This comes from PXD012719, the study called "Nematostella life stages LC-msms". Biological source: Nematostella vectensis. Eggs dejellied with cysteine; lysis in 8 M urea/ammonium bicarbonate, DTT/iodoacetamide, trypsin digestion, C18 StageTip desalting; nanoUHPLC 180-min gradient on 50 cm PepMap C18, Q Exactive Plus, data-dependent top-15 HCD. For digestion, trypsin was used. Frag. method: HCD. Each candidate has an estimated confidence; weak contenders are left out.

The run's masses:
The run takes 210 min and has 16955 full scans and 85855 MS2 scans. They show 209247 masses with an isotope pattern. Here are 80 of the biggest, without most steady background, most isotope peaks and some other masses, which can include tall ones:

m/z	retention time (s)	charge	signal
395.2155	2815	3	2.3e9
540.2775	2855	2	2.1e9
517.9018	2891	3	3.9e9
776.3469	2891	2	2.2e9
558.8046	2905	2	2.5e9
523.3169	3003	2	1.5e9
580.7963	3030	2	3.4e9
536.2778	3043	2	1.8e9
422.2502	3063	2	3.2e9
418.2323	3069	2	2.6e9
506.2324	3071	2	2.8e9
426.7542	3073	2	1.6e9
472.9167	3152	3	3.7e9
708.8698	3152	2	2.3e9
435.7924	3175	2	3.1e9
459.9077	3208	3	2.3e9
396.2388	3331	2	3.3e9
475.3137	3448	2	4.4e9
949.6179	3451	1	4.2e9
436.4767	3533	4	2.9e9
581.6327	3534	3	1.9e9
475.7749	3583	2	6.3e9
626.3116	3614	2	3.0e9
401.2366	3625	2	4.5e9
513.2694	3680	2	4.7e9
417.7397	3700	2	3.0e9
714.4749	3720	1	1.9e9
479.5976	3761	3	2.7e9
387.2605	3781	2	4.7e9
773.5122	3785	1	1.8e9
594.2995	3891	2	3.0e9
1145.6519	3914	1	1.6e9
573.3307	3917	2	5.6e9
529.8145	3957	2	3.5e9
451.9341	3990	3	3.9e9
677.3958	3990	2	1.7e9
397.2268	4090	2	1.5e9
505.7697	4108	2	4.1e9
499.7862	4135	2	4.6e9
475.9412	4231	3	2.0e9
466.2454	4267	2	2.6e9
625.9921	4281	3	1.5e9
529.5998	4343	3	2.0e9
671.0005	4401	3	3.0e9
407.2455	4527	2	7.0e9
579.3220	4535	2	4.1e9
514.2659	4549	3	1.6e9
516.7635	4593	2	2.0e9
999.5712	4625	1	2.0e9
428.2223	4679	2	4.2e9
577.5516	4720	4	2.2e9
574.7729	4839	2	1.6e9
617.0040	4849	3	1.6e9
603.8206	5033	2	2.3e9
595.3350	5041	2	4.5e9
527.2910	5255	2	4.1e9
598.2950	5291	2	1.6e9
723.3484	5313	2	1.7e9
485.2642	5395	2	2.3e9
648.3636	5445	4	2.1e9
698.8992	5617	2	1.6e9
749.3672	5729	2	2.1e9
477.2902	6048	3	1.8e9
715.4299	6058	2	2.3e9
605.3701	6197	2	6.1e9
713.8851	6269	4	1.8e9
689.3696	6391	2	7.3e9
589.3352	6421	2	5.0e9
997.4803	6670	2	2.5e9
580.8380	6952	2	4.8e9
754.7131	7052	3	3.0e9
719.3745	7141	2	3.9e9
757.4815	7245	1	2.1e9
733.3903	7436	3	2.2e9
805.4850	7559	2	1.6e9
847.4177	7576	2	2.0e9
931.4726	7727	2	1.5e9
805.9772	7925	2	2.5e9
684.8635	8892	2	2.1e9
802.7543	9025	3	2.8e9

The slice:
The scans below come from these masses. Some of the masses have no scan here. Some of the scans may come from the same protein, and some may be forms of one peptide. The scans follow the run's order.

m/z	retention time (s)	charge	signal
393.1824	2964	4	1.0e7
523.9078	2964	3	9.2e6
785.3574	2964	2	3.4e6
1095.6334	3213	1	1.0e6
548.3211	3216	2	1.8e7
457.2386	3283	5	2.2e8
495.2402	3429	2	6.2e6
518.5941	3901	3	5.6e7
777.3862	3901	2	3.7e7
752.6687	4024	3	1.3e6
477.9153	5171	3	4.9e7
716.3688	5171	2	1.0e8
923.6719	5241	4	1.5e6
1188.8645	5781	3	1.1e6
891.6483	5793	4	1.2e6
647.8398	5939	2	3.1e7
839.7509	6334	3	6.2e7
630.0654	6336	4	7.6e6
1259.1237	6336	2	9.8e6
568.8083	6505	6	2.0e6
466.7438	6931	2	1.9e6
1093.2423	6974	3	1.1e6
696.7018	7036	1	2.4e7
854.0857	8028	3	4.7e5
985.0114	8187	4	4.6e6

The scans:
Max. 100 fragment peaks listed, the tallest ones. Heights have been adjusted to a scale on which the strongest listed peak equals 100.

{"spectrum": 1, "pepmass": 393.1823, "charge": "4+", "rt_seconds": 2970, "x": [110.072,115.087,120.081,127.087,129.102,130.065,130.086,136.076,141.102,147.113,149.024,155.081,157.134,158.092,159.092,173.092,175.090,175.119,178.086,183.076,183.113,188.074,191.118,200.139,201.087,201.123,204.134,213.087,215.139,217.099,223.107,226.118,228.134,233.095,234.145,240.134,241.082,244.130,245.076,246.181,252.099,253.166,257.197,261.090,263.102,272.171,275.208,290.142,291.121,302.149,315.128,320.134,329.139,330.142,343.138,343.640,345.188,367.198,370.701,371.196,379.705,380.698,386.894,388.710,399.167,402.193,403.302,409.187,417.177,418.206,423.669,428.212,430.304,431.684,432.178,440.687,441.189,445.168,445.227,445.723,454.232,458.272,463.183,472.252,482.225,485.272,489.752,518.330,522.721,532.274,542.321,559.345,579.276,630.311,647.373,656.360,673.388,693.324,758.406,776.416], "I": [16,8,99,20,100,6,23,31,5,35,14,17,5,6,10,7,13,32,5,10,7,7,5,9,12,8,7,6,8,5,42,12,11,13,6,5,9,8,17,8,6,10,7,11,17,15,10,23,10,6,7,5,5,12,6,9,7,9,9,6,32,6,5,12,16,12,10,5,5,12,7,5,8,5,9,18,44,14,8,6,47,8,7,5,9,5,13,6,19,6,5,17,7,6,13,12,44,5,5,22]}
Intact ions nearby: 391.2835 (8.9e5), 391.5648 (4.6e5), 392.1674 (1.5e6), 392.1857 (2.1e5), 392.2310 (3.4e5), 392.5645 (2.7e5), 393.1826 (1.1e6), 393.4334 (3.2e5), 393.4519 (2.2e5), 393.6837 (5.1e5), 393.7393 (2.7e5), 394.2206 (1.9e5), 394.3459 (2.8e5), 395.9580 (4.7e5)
Best hit: EAFDEAMEEDKKK
Confidence in the match: 0.99
Competing matches: none in contention
Explained peaks: imm F (120.08); y1-H2O (129.10); y1-NH3 (130.09); y1 (147.11); a2 (173.09); b2-H2O (183.08); b2 (201.09); y2-H2O (257.20); y2 (275.21); b3-H2O (330.14); y6-H2O++ (379.71); y6++ (388.71); y3 (403.30); b4-H2O (445.17); y7-H2O++ (445.23); y7-NH3++ (445.72); y7++ (454.23); b4 (463.18); y8++ (489.75); y4 (518.33); y5 (647.37); y6-H2O (758.41); y6 (776.42)

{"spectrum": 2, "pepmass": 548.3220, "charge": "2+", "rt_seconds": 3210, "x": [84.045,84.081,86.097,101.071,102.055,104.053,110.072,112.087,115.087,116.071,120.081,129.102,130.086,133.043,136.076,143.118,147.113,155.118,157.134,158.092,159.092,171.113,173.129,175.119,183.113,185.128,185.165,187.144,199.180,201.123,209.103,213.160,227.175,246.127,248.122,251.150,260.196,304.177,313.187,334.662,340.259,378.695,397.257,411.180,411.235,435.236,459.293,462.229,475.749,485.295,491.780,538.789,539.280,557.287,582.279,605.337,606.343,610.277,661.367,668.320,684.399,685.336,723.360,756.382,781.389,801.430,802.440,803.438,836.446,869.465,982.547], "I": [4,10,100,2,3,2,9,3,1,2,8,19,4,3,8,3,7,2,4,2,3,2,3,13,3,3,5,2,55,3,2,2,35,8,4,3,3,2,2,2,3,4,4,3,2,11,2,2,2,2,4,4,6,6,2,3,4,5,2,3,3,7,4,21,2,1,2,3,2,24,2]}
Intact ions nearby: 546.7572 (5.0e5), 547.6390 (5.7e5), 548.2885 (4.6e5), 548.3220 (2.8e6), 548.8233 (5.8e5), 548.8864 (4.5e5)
Best hit: LLLAQC(cam)HLK
Confidence in the match: 0.99
Competing matches: none in contention
Explained peaks: imm Q-NH3 (84.05); imm K-NH3 (84.08); imm L/I (86.10); imm Q (101.07); imm H (110.07); y1-H2O (129.10); y1-NH3 (130.09); imm C(cam) (133.04); y1 (147.11); int(LA-CO) (157.13); int(LA) (185.13); a2 (199.18); b2 (227.18); int(HL) (251.15); y2 (260.20); int(LAQ) (313.19); y5-NH3++ (334.66); b3 (340.26); y6++ (378.70); y3 (397.26); int(C(cam)HL) (411.18); y7++ (435.24); y8++ (491.78); y4-H2O (539.28); y4 (557.29); y5-NH3 (668.32); y5 (685.34); y6 (756.38); b7 (836.45); y7 (869.47); y8 (982.55)

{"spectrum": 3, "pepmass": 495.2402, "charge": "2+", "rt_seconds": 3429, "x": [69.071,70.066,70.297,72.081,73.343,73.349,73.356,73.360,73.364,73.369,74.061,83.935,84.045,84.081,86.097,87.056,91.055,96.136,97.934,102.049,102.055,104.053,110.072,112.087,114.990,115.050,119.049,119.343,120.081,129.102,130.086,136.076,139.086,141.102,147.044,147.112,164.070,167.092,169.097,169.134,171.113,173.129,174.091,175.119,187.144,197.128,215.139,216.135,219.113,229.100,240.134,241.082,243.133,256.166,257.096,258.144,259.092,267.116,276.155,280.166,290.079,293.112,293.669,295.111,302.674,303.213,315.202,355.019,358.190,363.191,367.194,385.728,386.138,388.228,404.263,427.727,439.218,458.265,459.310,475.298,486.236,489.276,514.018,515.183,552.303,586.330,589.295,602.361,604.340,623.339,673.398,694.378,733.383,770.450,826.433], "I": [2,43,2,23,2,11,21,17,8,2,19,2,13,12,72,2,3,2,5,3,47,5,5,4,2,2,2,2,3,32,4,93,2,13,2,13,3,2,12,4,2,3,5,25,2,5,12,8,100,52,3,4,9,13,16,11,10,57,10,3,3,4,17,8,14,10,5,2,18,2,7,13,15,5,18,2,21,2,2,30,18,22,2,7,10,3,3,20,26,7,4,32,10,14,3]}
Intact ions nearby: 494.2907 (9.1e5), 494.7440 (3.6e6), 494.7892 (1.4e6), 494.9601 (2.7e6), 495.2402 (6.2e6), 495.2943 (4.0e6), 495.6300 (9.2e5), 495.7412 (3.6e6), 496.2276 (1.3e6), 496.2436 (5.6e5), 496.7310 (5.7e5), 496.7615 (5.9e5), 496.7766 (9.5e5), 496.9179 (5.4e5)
Best hit: C(pyrocam)LEEATKR
Confidence in the match: 0.75
Competing matches: none in contention
Explained peaks: imm T (74.06); imm E-H2O (84.05); imm K-NH3 (84.08); imm L/I (86.10); imm E (102.06); imm R-NH3 (112.09); y1 (175.12); a2 (229.10); b2 (257.10); y5-H2O++ (293.67); y5++ (302.67); y2 (303.21); y6-H2O++ (358.19); y6++ (367.19); b3 (386.14); y3 (404.26); y4-NH3 (458.27); y4 (475.30); p-H2O++ (486.24); b4 (515.18); y5-H2O (586.33); y5 (604.34); y6 (733.38)

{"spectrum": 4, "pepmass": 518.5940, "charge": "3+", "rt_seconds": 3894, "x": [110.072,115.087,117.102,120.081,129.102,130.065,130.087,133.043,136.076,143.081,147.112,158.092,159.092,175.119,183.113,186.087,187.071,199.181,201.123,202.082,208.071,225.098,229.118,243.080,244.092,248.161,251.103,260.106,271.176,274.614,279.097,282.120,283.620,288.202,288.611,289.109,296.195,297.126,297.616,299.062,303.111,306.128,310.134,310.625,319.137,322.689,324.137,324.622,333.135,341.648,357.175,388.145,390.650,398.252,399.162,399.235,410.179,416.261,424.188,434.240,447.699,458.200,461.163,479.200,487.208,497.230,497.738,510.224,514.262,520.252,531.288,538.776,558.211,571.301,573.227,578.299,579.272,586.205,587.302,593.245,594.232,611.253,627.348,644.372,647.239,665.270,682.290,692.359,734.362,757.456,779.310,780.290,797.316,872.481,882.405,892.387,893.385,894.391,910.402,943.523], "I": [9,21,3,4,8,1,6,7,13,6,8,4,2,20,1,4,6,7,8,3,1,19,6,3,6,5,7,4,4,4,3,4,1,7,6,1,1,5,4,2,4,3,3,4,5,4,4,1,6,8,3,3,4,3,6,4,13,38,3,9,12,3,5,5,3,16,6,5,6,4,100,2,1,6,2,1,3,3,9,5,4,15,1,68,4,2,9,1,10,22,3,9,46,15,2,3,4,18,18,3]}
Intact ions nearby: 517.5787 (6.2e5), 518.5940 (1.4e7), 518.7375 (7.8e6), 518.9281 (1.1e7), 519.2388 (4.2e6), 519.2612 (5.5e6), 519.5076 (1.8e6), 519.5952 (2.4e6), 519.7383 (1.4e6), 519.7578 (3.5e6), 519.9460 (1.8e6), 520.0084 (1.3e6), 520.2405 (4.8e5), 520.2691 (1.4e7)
Best hit: SHGQSNADLIDQLR
Confidence in the match: 0.99
Competing matches: none in contention
Explained peaks: imm H (110.07); y1-NH3 (158.09); y1 (175.12); int(GQ) (186.09); int(AD) (187.07); int(DL-CO) (201.12); int(SN) (202.08); b2 (225.10); int(DL) (229.12); int(DQ) (244.09); y2-NH3 (271.18); b3 (282.12); y2 (288.20); b6-H2O++ (297.13); b6-NH3++ (297.62); b6++ (306.13); y5++ (322.69); b7-NH3++ (333.14); b7++ (341.65); int(IDQ) (357.18); int(SNAD) (388.15); b8-NH3++ (390.65); y3-H2O (398.25); b8++ (399.16); y3-NH3 (399.24); b4 (410.18); y3 (416.26); b5-H2O (479.20); y4-NH3 (514.26); y4 (531.29); b6-H2O (593.25); b6-NH3 (594.23); b6 (611.25); y5-NH3 (627.35); y5 (644.37); b7 (682.29); y6 (757.46); b8-H2O (779.31); b8-NH3 (780.29); b8 (797.32); y7 (872.48); a9 (882.41); b9-H2O (892.39); b9 (910.40); y8 (943.52)

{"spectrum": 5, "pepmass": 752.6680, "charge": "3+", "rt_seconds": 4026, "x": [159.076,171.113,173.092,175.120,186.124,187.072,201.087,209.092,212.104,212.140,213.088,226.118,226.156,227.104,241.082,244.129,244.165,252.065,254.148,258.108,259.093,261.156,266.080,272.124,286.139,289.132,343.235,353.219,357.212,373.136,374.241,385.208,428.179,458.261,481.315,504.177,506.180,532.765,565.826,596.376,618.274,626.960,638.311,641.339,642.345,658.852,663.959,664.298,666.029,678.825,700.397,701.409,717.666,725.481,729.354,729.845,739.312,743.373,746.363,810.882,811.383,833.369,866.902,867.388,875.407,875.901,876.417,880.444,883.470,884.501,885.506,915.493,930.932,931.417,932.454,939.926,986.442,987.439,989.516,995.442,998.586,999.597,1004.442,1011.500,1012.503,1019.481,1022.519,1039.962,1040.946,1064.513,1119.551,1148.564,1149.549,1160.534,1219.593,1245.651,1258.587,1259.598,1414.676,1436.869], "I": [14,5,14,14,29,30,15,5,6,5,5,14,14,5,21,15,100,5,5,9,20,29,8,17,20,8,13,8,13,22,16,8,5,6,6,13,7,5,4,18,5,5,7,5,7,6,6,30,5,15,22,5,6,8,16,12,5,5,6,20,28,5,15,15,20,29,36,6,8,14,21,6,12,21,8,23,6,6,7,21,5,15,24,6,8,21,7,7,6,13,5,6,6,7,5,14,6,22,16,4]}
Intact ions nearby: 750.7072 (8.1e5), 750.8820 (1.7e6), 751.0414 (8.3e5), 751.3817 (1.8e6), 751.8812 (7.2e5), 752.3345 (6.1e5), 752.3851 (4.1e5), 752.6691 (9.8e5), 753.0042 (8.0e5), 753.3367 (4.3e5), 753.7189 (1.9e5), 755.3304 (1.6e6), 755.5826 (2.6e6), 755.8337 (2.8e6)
Best hit: no peptide assigned

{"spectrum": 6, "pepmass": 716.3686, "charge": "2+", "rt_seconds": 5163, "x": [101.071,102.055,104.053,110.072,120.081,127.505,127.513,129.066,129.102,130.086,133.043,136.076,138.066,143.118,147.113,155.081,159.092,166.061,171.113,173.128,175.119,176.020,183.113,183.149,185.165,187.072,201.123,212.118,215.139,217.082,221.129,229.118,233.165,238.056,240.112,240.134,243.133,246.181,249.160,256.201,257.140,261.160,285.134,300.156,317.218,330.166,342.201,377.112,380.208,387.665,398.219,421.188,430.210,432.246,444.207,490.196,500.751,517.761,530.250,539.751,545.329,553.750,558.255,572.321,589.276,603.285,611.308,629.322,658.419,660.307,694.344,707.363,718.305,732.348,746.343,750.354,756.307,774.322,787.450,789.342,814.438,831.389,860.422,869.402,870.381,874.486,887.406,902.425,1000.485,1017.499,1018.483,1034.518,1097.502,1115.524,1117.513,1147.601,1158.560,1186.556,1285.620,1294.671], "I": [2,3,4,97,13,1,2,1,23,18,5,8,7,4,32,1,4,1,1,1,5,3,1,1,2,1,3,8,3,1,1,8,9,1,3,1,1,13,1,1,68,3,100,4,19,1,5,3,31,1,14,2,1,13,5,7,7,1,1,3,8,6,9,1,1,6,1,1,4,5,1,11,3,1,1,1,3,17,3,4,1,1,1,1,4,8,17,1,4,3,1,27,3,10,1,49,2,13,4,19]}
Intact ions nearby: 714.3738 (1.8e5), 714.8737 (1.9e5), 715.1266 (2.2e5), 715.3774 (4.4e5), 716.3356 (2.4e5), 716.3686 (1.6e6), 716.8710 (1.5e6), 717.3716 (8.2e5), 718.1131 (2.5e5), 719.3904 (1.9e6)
Best hit: HFIC(cam)SEILDAVK
Confidence in the match: 0.99
Competing matches: none in contention
Explained peaks: imm E (102.06); imm H (110.07); imm F (120.08); y1-H2O (129.10); y1-NH3 (130.09); imm C(cam) (133.04); int(AV-CO) (143.12); y1 (147.11); int(AV) (171.11); int(DA) (187.07); int(LD-CO) (201.12); int(EI-CO) (215.14); int(SE) (217.08); int(LD) (229.12); int(FI-CO) (233.17); int(EI) (243.13); y2 (246.18); a2 (257.14); int(FI) (261.16); b2 (285.13); int(LDA) (300.16); y3 (317.22); int(SEI) (330.17); int(ILD) (342.20); int(C(cam)SE) (377.11); b3-H2O (380.21); b6++ (387.67); b3 (398.22); int(FIC(cam)) (421.19); y4 (432.25); b7++ (444.21); int(IC(cam)SE) (490.20); b8++ (500.75); y9++ (517.76); y5 (545.33); y6 (658.42); p-H2O++ (707.36); b6-H2O (756.31); b6 (774.32); y7 (787.45); b7-H2O (869.40); y8 (874.49); b7 (887.41); b8 (1000.49); y9-NH3 (1017.50); y9 (1034.52); b9-H2O (1097.50); b9 (1115.52); y10 (1147.60); a10 (1158.56); b10 (1186.56); b11 (1285.62); y11 (1294.67)

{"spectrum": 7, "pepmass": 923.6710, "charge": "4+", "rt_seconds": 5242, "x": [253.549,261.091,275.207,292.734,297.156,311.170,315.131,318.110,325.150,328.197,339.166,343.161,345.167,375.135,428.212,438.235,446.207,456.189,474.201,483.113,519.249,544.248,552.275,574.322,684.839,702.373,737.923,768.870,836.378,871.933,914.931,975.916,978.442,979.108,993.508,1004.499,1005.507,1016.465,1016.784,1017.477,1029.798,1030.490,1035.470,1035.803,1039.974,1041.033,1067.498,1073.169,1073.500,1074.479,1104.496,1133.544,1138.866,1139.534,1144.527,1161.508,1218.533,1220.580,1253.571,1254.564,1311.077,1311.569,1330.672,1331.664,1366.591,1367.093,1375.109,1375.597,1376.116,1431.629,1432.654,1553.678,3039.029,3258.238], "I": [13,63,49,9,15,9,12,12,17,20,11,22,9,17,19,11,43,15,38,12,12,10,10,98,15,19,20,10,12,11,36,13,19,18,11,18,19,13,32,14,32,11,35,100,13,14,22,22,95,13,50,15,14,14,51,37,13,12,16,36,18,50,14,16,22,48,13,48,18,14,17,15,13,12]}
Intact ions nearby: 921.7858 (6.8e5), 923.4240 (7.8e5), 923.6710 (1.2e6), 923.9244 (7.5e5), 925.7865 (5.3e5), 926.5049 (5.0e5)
Best hit: MEGGVLGNALQDAIDEKGDQN(deam)GEESESTNGAPSDKK
Confidence in the match: 0.60
Competing matches: MEGGVLGNALQDAIDEKGDQNGEESESTNGAPSDKK picked at isotope +1, 0.25; MEGGVLGNALQDAIDEKGDQ(deam)NGEESESTNGAPSDKK, 0.05
Explained peaks for the first candidate: b2 (261.09); y2 (275.21); int(QDA) (315.13); b3 (318.11); int(EGGV) (343.16); b4 (375.14); int(ALQD) (428.21); a5 (446.21); b5-H2O (456.19); b5 (474.20); y5 (574.32); y7 (702.37); y24+++ (836.38); y19++ (975.92); y10 (1004.50); y10 iso1 (1005.51); y29+++ (1016.78); y30+++ (1035.80); y20++ (1039.97); y31+++ (1073.50); y21++ (1104.50); y11 (1133.54); y34+++ (1144.53); y23++ (1218.53); y12 (1220.58); y25++ (1311.57); y26-H2O++ (1366.59); y26-NH3++ (1367.09); y26++ (1375.60)

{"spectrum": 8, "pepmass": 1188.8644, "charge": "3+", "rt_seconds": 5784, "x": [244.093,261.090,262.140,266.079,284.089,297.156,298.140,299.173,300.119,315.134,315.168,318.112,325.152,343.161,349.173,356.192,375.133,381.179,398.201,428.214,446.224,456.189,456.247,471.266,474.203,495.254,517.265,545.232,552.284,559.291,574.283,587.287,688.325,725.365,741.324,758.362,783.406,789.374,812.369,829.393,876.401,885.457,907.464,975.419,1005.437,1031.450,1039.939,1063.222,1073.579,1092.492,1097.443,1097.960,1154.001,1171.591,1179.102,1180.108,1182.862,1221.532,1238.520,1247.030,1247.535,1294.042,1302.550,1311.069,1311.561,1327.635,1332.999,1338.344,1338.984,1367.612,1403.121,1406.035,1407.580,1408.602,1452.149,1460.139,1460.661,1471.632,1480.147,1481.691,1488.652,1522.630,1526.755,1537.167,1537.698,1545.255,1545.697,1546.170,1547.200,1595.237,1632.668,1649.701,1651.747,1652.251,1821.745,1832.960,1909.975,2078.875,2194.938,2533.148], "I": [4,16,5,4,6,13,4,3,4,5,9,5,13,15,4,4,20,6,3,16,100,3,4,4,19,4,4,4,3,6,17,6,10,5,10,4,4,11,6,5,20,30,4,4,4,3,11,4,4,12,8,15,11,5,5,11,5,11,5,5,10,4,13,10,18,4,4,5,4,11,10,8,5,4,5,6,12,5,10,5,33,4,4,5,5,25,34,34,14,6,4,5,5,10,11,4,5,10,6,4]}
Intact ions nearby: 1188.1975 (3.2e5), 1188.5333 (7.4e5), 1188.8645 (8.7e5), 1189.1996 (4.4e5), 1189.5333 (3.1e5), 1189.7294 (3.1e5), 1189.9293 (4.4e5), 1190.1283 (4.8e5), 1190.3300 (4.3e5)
Best hit: MEGGVLGNALQDAIDEKGDQNGEESESTNGAPSDK picked at isotope +2
Confidence in the match: 0.99
Competing matches: none in contention
Explained peaks: int(QD) (244.09); b2 (261.09); y2 (262.14); int(EKG-H2O) (297.16); int(NAL) (299.17); int(PSD) (300.12); int(EKG) (315.17); b3 (318.11); int(EGGV) (343.16); y3 (349.17); int(LGNA) (356.19); b4 (375.13); y4-H2O (428.21); y4 (446.22); b5-H2O (456.19); b5 (474.20); y5 (517.27); a6 (559.29); y6 (574.28); b6 (587.29); y7 (688.33); b8-NH3 (741.32); b8 (758.36); y8 (789.37); b9-NH3 (812.37); b9 (829.39); y9 (876.40); y19++ (975.42); y10 (1005.44); y20++ (1039.94); y11 (1092.49); y21++ (1097.44); y22++ (1154.00); y12 (1221.53); y24-NH3++ (1238.52); y24++ (1247.03); y24++ iso1 (1247.54); y25-NH3++ (1302.55); y25++ (1311.07); y25++ iso1 (1311.56); y26++ (1367.61); y27++ (1403.12); y14 (1407.58); y28++ (1460.14); y29-NH3++ (1480.15); y29++ (1488.65); y16-NH3 (1632.67); y16 (1649.70); y33++ (1651.75); y33++ iso1 (1652.25); y18 (1821.75); y20 (2078.88)

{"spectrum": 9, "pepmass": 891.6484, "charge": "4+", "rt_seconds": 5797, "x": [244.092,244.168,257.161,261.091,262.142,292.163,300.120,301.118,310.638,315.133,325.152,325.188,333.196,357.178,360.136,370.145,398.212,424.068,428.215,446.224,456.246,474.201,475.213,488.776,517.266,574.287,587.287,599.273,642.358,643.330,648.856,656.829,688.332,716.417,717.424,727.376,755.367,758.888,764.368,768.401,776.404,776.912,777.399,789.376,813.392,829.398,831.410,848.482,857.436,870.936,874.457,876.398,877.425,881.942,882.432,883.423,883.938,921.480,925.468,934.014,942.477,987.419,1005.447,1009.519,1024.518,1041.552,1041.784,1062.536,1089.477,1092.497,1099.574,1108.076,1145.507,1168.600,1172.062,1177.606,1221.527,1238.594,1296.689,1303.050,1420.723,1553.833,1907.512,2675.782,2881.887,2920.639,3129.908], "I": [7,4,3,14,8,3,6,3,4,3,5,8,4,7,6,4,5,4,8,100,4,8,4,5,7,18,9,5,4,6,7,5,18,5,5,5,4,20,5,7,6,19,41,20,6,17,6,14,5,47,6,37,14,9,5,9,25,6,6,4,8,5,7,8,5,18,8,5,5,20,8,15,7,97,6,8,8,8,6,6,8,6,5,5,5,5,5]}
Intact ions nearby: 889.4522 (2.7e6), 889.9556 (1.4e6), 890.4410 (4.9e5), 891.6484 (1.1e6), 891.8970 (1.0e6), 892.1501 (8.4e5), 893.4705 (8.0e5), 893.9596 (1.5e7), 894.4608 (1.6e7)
Best hit: MEGGVLGNALQDAIDEKGDQNGEESESTNGAPSDK picked at isotope +1
Confidence in the match: 0.65
Competing matches: MEGGVLGNALQDAIDEKGDQN(deam)GEESESTNGAPSDK, 0.20
Explained peaks for the first candidate: int(EGG) (244.09); b2 (261.09); y2 (262.14); int(PSD) (300.12); int(GDQ) (301.12); int(QDA) (315.13); int(LQD) (357.18); y4-H2O (428.22); y4 (446.22); b5 (474.20); y5 (517.27); y6 (574.29); b6 (587.29); y7 (688.33); y8 (789.38); b9 (829.40); y9 (876.40); b10 (942.48); y10-H2O (987.42); y10 (1005.45); y11 (1092.50); y12 (1221.53); b13-H2O (1238.59)

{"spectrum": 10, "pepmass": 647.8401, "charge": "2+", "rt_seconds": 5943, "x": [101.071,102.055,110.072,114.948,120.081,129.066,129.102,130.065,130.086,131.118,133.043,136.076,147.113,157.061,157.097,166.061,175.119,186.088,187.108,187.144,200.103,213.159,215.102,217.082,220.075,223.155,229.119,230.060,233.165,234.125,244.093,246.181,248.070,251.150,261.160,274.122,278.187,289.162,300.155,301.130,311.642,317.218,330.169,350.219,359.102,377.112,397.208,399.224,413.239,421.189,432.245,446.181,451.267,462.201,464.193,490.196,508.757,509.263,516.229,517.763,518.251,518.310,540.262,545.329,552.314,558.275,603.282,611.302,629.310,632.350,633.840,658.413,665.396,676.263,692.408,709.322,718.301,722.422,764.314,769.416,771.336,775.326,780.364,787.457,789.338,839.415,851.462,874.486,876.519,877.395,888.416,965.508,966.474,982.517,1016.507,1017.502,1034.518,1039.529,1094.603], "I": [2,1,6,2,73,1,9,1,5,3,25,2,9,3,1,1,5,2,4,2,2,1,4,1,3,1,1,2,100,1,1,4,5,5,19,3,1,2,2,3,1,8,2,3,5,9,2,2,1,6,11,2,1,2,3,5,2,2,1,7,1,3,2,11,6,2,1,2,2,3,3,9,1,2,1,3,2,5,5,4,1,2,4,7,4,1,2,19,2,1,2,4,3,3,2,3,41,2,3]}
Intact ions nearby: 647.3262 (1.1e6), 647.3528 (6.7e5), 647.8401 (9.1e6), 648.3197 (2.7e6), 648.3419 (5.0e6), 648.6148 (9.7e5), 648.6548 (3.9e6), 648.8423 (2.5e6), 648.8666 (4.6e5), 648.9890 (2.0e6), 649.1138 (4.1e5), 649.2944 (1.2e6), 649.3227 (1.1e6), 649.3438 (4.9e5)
Compared with scan 6, the neutral mass is about 137.06 Da lighter. Recurring here: scan 6's y3, y4, y5, y6, y7, y8, y9 and y9++. Moved by the same mass: scan 6's b3 to 261.16 (b2 here).
Best hit: FIC(cam)SEILDAVK
Confidence in the match: 0.99
Competing matches: none in contention
Explained peaks: imm E (102.06); imm F (120.08); y1-H2O (129.10); y1-NH3 (130.09); imm C(cam) (133.04); y1 (147.11); int(SE) (217.08); int(C(cam)S-CO) (220.08); int(LD) (229.12); int(C(cam)S-H2O) (230.06); a2 (233.17); y2 (246.18); int(C(cam)S) (248.07); b2 (261.16); int(IC(cam)) (274.12); int(LDA) (300.16); y3 (317.22); int(C(cam)SE-H2O) (359.10); int(C(cam)SE) (377.11); int(LDAV) (399.22); int(ILDA) (413.24); b3 (421.19); y4 (432.25); int(IC(cam)SE) (490.20); y9-H2O++ (508.76); y9-H2O++ iso1 (509.26); y9++ (517.76); y5 (545.33); y6 (658.41); y7 (787.46); y8 (874.49); y9-H2O (1016.51); y9 (1034.52)

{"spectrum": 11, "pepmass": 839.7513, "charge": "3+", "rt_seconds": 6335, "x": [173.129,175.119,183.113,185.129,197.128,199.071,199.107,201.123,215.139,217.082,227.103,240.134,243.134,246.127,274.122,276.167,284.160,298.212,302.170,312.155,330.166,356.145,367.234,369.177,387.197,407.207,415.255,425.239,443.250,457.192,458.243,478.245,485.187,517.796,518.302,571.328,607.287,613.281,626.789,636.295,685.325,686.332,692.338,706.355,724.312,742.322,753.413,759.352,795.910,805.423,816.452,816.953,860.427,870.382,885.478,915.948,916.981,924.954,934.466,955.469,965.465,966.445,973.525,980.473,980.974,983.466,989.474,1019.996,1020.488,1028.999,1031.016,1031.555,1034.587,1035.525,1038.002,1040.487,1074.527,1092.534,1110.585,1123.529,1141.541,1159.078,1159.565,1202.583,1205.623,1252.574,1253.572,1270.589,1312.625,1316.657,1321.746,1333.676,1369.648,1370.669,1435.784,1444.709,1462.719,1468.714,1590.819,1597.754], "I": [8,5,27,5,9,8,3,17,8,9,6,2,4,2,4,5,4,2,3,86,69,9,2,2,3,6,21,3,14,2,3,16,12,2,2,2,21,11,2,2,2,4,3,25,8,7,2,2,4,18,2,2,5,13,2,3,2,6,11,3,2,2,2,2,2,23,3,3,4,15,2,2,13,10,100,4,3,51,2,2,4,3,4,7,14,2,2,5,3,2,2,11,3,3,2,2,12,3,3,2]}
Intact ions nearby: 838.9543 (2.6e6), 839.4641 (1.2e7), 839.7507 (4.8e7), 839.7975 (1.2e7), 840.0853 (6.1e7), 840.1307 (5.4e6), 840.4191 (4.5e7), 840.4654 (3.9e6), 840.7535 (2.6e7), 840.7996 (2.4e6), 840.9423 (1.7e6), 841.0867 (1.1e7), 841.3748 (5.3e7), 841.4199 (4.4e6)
Best hit: ISEIPEEEKEQIGTEVVEAMTR
Confidence in the match: 0.99
Competing matches: none in contention
Explained peaks: a2 (173.13); y1 (175.12); b2-H2O (183.11); int(SE-H2O) (199.07); int(PE-CO) (199.11); b2 (201.12); int(EI-CO) (215.14); int(SE) (217.08); int(PE) (227.10); int(EI) (243.13); y2 (276.17); a3 (302.17); b3-H2O (312.16); b3 (330.17); int(PEE) (356.15); y3 (407.21); a4 (415.26); b4-H2O (425.24); b4 (443.25); y4 (478.25); int(PEEE) (485.19); y5 (607.29); int(PEEEK) (613.28); y6 (706.36); int(PEEEKE) (742.32); y14++ (795.91); y7 (805.42); y15++ (860.43); y16-H2O++ (915.95); y16++ (924.95); y8 (934.47); y17-H2O++ (980.47); y17-H2O++ iso1 (980.97); y17++ (989.47); y18-H2O++ (1029.00); y18++ (1038.00); y10-H2O (1074.53); y10 (1092.53); y21++ (1202.58); y11 (1205.62); b11 (1312.63); y12-NH3 (1316.66); y12 (1333.68); y13-H2O (1444.71); y13 (1462.72); y14 (1590.82)
Another precursor seems to contribute: AIIC(cam)IISNPVNSTVPIASEVYKK (3+), giving b2 (185.13); b3 (298.21); b4 (458.24); b5 (571.33); y6 (753.41); y9 (1034.59); y13 (1435.78)

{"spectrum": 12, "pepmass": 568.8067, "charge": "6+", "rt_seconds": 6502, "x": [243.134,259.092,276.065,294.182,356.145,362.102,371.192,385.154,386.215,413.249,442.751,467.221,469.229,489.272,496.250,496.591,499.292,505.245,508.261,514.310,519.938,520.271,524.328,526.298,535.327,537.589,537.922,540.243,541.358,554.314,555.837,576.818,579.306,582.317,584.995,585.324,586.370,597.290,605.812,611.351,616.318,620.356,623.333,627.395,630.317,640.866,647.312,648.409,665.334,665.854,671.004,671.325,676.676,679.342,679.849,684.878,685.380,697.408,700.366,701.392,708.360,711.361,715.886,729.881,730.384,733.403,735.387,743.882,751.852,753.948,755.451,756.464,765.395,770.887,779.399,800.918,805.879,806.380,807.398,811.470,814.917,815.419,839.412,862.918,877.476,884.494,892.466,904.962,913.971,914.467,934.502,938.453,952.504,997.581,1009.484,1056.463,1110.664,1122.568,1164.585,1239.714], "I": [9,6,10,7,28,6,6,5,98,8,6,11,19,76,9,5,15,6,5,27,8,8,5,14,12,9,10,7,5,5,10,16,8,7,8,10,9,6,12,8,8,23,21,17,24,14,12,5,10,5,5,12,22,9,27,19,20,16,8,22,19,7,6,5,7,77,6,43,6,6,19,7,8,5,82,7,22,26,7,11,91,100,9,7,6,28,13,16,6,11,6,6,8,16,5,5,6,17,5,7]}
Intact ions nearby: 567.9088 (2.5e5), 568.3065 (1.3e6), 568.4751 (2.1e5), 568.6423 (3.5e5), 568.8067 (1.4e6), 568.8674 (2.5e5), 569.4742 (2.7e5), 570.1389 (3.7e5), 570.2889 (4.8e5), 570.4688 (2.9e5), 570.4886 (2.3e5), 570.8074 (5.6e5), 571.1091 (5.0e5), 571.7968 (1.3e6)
Best hit: KGHAAGGPFDAIHVGAAAPTLPEELLEQLKPGGR picked at isotope +3
Confidence in the match: 0.99
Competing matches: none in contention
Explained peaks: int(EL) (243.13); int(EE) (259.09); int(PEE) (356.15); int(LEQ) (371.19); y4 (386.22); y8++ (442.75); int(LPEE) (469.23); y13+++ (489.27); y9++ (499.29); b11++ (505.25); y5 (514.31); b17+++ (519.94); b17+++ iso1 (520.27); y10++ (555.84); int(PEELL) (582.32); y11-H2O++ (611.35); y11++ (620.36); y6 (627.40); b13++ (630.32); b14++ (679.85); y12++ (684.88); y12++ iso1 (685.38); b15++ (708.36); y13++ (733.40); b16++ (743.88); y7 (755.45); b17-NH3++ (770.89); b17++ (779.40); b18++ (814.92); b18++ iso1 (815.42); y8 (884.49); b20-H2O++ (904.96); b20++ (913.97); b20++ iso1 (914.47); b10 (938.45); y9 (997.58); b11 (1009.48); y10 (1110.66); b12 (1122.57); y11 (1239.71)

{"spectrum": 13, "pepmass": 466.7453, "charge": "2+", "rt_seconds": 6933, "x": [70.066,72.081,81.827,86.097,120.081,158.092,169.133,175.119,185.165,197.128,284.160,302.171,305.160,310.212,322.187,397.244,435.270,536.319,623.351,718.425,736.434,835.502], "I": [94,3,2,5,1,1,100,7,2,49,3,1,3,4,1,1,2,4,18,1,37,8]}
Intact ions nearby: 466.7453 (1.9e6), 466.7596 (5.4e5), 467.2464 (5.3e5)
Best hit: unassigned

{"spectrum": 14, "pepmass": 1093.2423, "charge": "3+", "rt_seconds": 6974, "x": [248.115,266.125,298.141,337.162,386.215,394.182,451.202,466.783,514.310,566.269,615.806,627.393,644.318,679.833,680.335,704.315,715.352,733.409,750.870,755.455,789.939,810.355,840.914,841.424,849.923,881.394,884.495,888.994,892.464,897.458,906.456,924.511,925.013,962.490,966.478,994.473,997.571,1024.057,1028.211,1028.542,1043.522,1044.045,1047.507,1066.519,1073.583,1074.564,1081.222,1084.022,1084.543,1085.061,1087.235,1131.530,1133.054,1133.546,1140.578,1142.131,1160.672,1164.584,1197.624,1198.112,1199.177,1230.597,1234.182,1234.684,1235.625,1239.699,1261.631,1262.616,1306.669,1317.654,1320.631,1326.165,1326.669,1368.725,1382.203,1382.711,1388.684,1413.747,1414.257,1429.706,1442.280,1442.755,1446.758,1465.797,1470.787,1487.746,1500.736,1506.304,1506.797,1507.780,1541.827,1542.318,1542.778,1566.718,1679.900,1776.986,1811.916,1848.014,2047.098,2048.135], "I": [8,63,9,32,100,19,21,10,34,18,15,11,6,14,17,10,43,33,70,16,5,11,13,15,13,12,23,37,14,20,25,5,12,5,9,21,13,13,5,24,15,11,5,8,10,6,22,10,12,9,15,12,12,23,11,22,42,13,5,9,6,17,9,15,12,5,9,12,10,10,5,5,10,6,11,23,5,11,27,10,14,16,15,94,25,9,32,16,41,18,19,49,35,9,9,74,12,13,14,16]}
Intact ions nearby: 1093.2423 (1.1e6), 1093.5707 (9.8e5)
Best hit: GHAAGGPFDAIHVGAAAPTLPEELLEQLKPGGR picked at isotope +1
Confidence in the match: 0.99
Competing matches: none in contention
Explained peaks: b3-H2O (248.12); b3 (266.13); b4 (337.16); y4 (386.22); b5 (394.18); b6 (451.20); y5 (514.31); b12++ (566.27); b13++ (615.81); y6 (627.39); b14++ (644.32); b15++ (679.83); b15++ iso1 (680.34); b16++ (715.35); y13++ (733.41); b17++ (750.87); y7 (755.46); y14++ (789.94); b9 (810.36); b19-H2O++ (840.91); b19-H2O++ iso1 (841.42); b19++ (849.92); b10 (881.39); y8 (884.50); y16++ (888.99); b20-H2O++ (897.46); b20++ (906.46); y17++ (924.51); y17++ iso1 (925.01); a11 (966.48); b11 (994.47); y9 (997.57); y20++ (1024.06); y31+++ (1028.21); y31+++ iso1 (1028.54); y21++ (1073.58); b23++ (1084.02); p-NH3+++ (1087.24); b12 (1131.53); b24++ (1140.58); y22++ (1142.13); b13 (1230.60); y24++ (1234.18); y24++ iso1 (1234.68); y11 (1239.70); b26++ (1261.63); y12 (1368.73); b28++ (1382.20); b28++ iso1 (1382.71); y27++ (1413.75); y27++ iso1 (1414.26); b16 (1429.71); y28++ (1442.28); y13 (1465.80); y29++ (1470.79); b17 (1500.74); y30++ (1506.30); y30++ iso1 (1506.80); y31++ (1541.83); y31++ iso1 (1542.32); b32-H2O++ (1542.78); y15 (1679.90); y16 (1776.99); b20 (1811.92); y17 (1848.01); y20 (2047.10)

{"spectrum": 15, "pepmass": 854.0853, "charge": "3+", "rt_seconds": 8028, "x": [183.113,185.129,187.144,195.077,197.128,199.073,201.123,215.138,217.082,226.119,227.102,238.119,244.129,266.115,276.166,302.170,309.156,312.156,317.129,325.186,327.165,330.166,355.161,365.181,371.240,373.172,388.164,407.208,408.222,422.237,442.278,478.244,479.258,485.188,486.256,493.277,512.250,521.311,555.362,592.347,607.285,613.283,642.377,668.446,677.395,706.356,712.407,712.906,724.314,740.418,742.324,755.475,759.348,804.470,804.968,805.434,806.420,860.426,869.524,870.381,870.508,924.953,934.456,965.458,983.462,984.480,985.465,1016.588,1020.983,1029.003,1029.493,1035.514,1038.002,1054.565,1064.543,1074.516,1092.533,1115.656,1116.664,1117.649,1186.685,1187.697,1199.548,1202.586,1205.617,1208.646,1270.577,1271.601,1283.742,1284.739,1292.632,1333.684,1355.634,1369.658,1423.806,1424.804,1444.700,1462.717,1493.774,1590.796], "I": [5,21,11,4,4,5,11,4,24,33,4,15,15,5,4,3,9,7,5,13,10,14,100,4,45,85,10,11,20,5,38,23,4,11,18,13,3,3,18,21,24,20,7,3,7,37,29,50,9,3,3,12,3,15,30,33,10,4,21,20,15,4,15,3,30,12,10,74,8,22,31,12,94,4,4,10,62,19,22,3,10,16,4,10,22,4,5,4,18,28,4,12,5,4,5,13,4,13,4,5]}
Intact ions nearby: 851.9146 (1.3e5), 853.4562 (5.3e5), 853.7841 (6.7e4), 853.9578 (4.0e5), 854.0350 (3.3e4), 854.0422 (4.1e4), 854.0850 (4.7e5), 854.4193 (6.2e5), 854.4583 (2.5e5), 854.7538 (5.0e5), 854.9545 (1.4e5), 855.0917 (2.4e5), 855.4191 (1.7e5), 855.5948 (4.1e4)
Relative to scan 11, this peptide measures about 43.00 Da heavier. The peaks in common include that scan's y11, y12, y13, y14, y15++, y16++, y18++ and y21++. Shifted by that mass: scan 11's b2 to 244.13, b3 to 373.17, b4 to 486.26, b11 to 1355.63.
Best hit: (carb)-ISEIPEEEKEQIGTEVVEAMTR
Confidence in the match: 0.90
Competing matches: none in contention
Explained peaks: int(SE-H2O) (199.07); int(SE) (217.08); b2-H2O (226.12); int(PE) (227.10); b2 (244.13); y2 (276.17); int(SEI-H2O) (312.16); int(SEI) (330.17); b3-H2O (355.16); b3 (373.17); y3 (407.21); y4 (478.24); int(PEEE) (485.19); b4 (486.26); y5 (607.29); int(PEEEK) (613.28); y6 (706.36); int(PEEEKE) (742.32); y7 (805.43); y15++ (860.43); y16++ (924.95); y8 (934.46); y18-H2O++ (1029.00); y18-NH3++ (1029.49); y9 (1035.51); y18++ (1038.00); y10-H2O (1074.52); y10 (1092.53); y21++ (1202.59); y11 (1205.62); y12 (1333.68); b11 (1355.63); y13-H2O (1444.70); y13 (1462.72); y14 (1590.80)

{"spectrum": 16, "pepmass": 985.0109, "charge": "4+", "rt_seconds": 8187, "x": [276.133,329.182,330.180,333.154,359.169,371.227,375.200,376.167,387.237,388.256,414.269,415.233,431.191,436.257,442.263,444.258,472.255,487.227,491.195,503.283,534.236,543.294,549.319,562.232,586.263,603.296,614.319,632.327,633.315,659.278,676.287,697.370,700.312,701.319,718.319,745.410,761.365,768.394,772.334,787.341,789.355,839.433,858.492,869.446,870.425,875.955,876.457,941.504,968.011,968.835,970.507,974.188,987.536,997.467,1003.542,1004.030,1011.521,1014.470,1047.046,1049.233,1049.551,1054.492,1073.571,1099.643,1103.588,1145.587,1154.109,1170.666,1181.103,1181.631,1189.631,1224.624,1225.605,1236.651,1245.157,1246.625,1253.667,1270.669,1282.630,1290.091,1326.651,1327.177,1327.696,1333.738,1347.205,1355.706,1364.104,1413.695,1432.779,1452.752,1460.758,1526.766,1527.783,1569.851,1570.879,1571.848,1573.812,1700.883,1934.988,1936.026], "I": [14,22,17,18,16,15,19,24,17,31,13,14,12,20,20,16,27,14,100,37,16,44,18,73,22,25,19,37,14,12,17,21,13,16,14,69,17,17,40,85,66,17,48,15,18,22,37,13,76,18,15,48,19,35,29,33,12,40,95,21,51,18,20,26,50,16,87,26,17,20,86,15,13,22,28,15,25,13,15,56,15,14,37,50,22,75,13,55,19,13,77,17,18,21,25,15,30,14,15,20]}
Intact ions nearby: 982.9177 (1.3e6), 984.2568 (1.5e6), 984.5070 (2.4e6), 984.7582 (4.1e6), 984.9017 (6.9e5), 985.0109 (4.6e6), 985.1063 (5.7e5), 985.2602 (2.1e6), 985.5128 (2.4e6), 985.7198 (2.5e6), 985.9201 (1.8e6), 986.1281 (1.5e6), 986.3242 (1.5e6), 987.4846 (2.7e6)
Best hit: LNPFMDAPQPIGFQATISAPHMHVYALQILEDQLK picked at isotope +3
Confidence in the match: 0.99
Competing matches: none in contention
Explained peaks: int(FQ) (276.13); int(GFQ) (333.15); int(NPF) (359.17); y3-NH3 (371.23); int(PFM) (376.17); y3 (388.26); int(PIGF) (415.23); int(PQPI) (436.26); a4 (444.26); b4 (472.26); int(PFMD) (491.20); y4 (503.28); int(PIGFQ) (543.29); int(PFMDA) (562.23); b5-NH3 (586.26); b5 (603.30); y5-H2O (614.32); y5 (632.33); b6-H2O (700.31); b6-H2O iso1 (701.32); b6 (718.32); y6 (745.41); a7 (761.37); b7-NH3 (772.33); b7 (789.36); y7 (858.49); y16++ (968.01); y26+++ (974.19); y17++ (1003.54); b9 (1014.47); y18++ (1047.05); y28+++ (1049.23); y9 (1099.64); y19++ (1103.59); y20-NH3++ (1145.59); y20++ (1154.11); y10 (1170.67); y21-NH3++ (1181.10); y21++ (1189.63); b11 (1224.62); b33+++ (1225.61); y22-NH3++ (1245.16); y22++ (1253.67); y23++ (1327.18); y11 (1333.74); y24-NH3++ (1347.21); y24++ (1355.71); y12 (1432.78); y26++ (1460.76); y13 (1569.85); y14 (1700.88); y16 (1934.99)

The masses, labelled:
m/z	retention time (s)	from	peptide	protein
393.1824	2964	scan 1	EAFDEAMEEDKKK	Nuclear autoantigenic sperm protein (A7SJG6)
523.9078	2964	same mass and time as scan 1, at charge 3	EAFDEAMEEDKKK	Nuclear autoantigenic sperm protein (A7SJG6)
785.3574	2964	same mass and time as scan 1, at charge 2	EAFDEAMEEDKKK	Nuclear autoantigenic sperm protein (A7SJG6)
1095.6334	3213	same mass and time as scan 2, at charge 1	LLLAQC(cam)HLK	Nuclear autoantigenic sperm protein (A7SJG6)
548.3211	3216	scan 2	LLLAQC(cam)HLK	Nuclear autoantigenic sperm protein (A7SJG6)
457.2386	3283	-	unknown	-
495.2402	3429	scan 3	C(pyrocam)LEEATKR (uncertain)	Nuclear autoantigenic sperm protein (A7SJG6), if the peptide is right
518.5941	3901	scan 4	SHGQSNADLIDQLR	Protein-L-isoaspartate(D-aspartate) O-methyltransferase (A7RWP0)
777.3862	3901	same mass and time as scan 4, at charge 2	SHGQSNADLIDQLR	Protein-L-isoaspartate(D-aspartate) O-methyltransferase (A7RWP0)
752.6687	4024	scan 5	unknown	-
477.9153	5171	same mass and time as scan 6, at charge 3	HFIC(cam)SEILDAVK	Nuclear autoantigenic sperm protein (A7SJG6)
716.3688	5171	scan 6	HFIC(cam)SEILDAVK	Nuclear autoantigenic sperm protein (A7SJG6)
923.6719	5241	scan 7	MEGGVLGNALQDAIDEKGDQN(deam)GEESESTNGAPSDKK (modification uncertain)	Nuclear autoantigenic sperm protein (A7SJG6)
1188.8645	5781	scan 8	MEGGVLGNALQDAIDEKGDQNGEESESTNGAPSDK picked at isotope +2	Nuclear autoantigenic sperm protein (A7SJG6)
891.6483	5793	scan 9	MEGGVLGNALQDAIDEKGDQNGEESESTNGAPSDK picked at isotope +1 (uncertain)	Nuclear autoantigenic sperm protein (A7SJG6)
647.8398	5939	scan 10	FIC(cam)SEILDAVK	Nuclear autoantigenic sperm protein (A7SJG6)
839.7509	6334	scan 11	ISEIPEEEKEQIGTEVVEAMTR	Nuclear autoantigenic sperm protein (A7SJG6)
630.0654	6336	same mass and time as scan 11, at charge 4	ISEIPEEEKEQIGTEVVEAMTR	Nuclear autoantigenic sperm protein (A7SJG6)
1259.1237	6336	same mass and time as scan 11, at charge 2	ISEIPEEEKEQIGTEVVEAMTR	Nuclear autoantigenic sperm protein (A7SJG6)
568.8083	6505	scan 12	KGHAAGGPFDAIHVGAAAPTLPEELLEQLKPGGR picked at isotope +3	Protein-L-isoaspartate(D-aspartate) O-methyltransferase (A7RWP0)
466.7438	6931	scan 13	unknown	-
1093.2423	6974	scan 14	GHAAGGPFDAIHVGAAAPTLPEELLEQLKPGGR picked at isotope +1	Protein-L-isoaspartate(D-aspartate) O-methyltransferase (A7RWP0)
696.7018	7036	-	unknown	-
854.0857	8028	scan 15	(carb)-ISEIPEEEKEQIGTEVVEAMTR	Nuclear autoantigenic sperm protein (A7SJG6)
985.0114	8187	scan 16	LNPFMDAPQPIGFQATISAPHMHVYALQILEDQLK picked at isotope +3	Protein-L-isoaspartate(D-aspartate) O-methyltransferase (A7RWP0)

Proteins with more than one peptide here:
- Scans 1, 2, 6, 7, 8, 9, 10, 11 and 15: 7 peptides of Nuclear autoantigenic sperm protein (NEMVEDRAFT_v1g245662, A7SJG6). These scans cover residues 36-47, 85-120, 141-175 and 276-284 of its 449 residues. Scan 3 may belong here too.
- Scans 4, 12, 14 and 16: 4 peptides of Protein-L-isoaspartate(D-aspartate) O-methyltransferase (NEMVEDRAFT_v1g203274, A7RWP0). These scans cover residues 5-18, 43-77 and 145-178 of its 200 residues.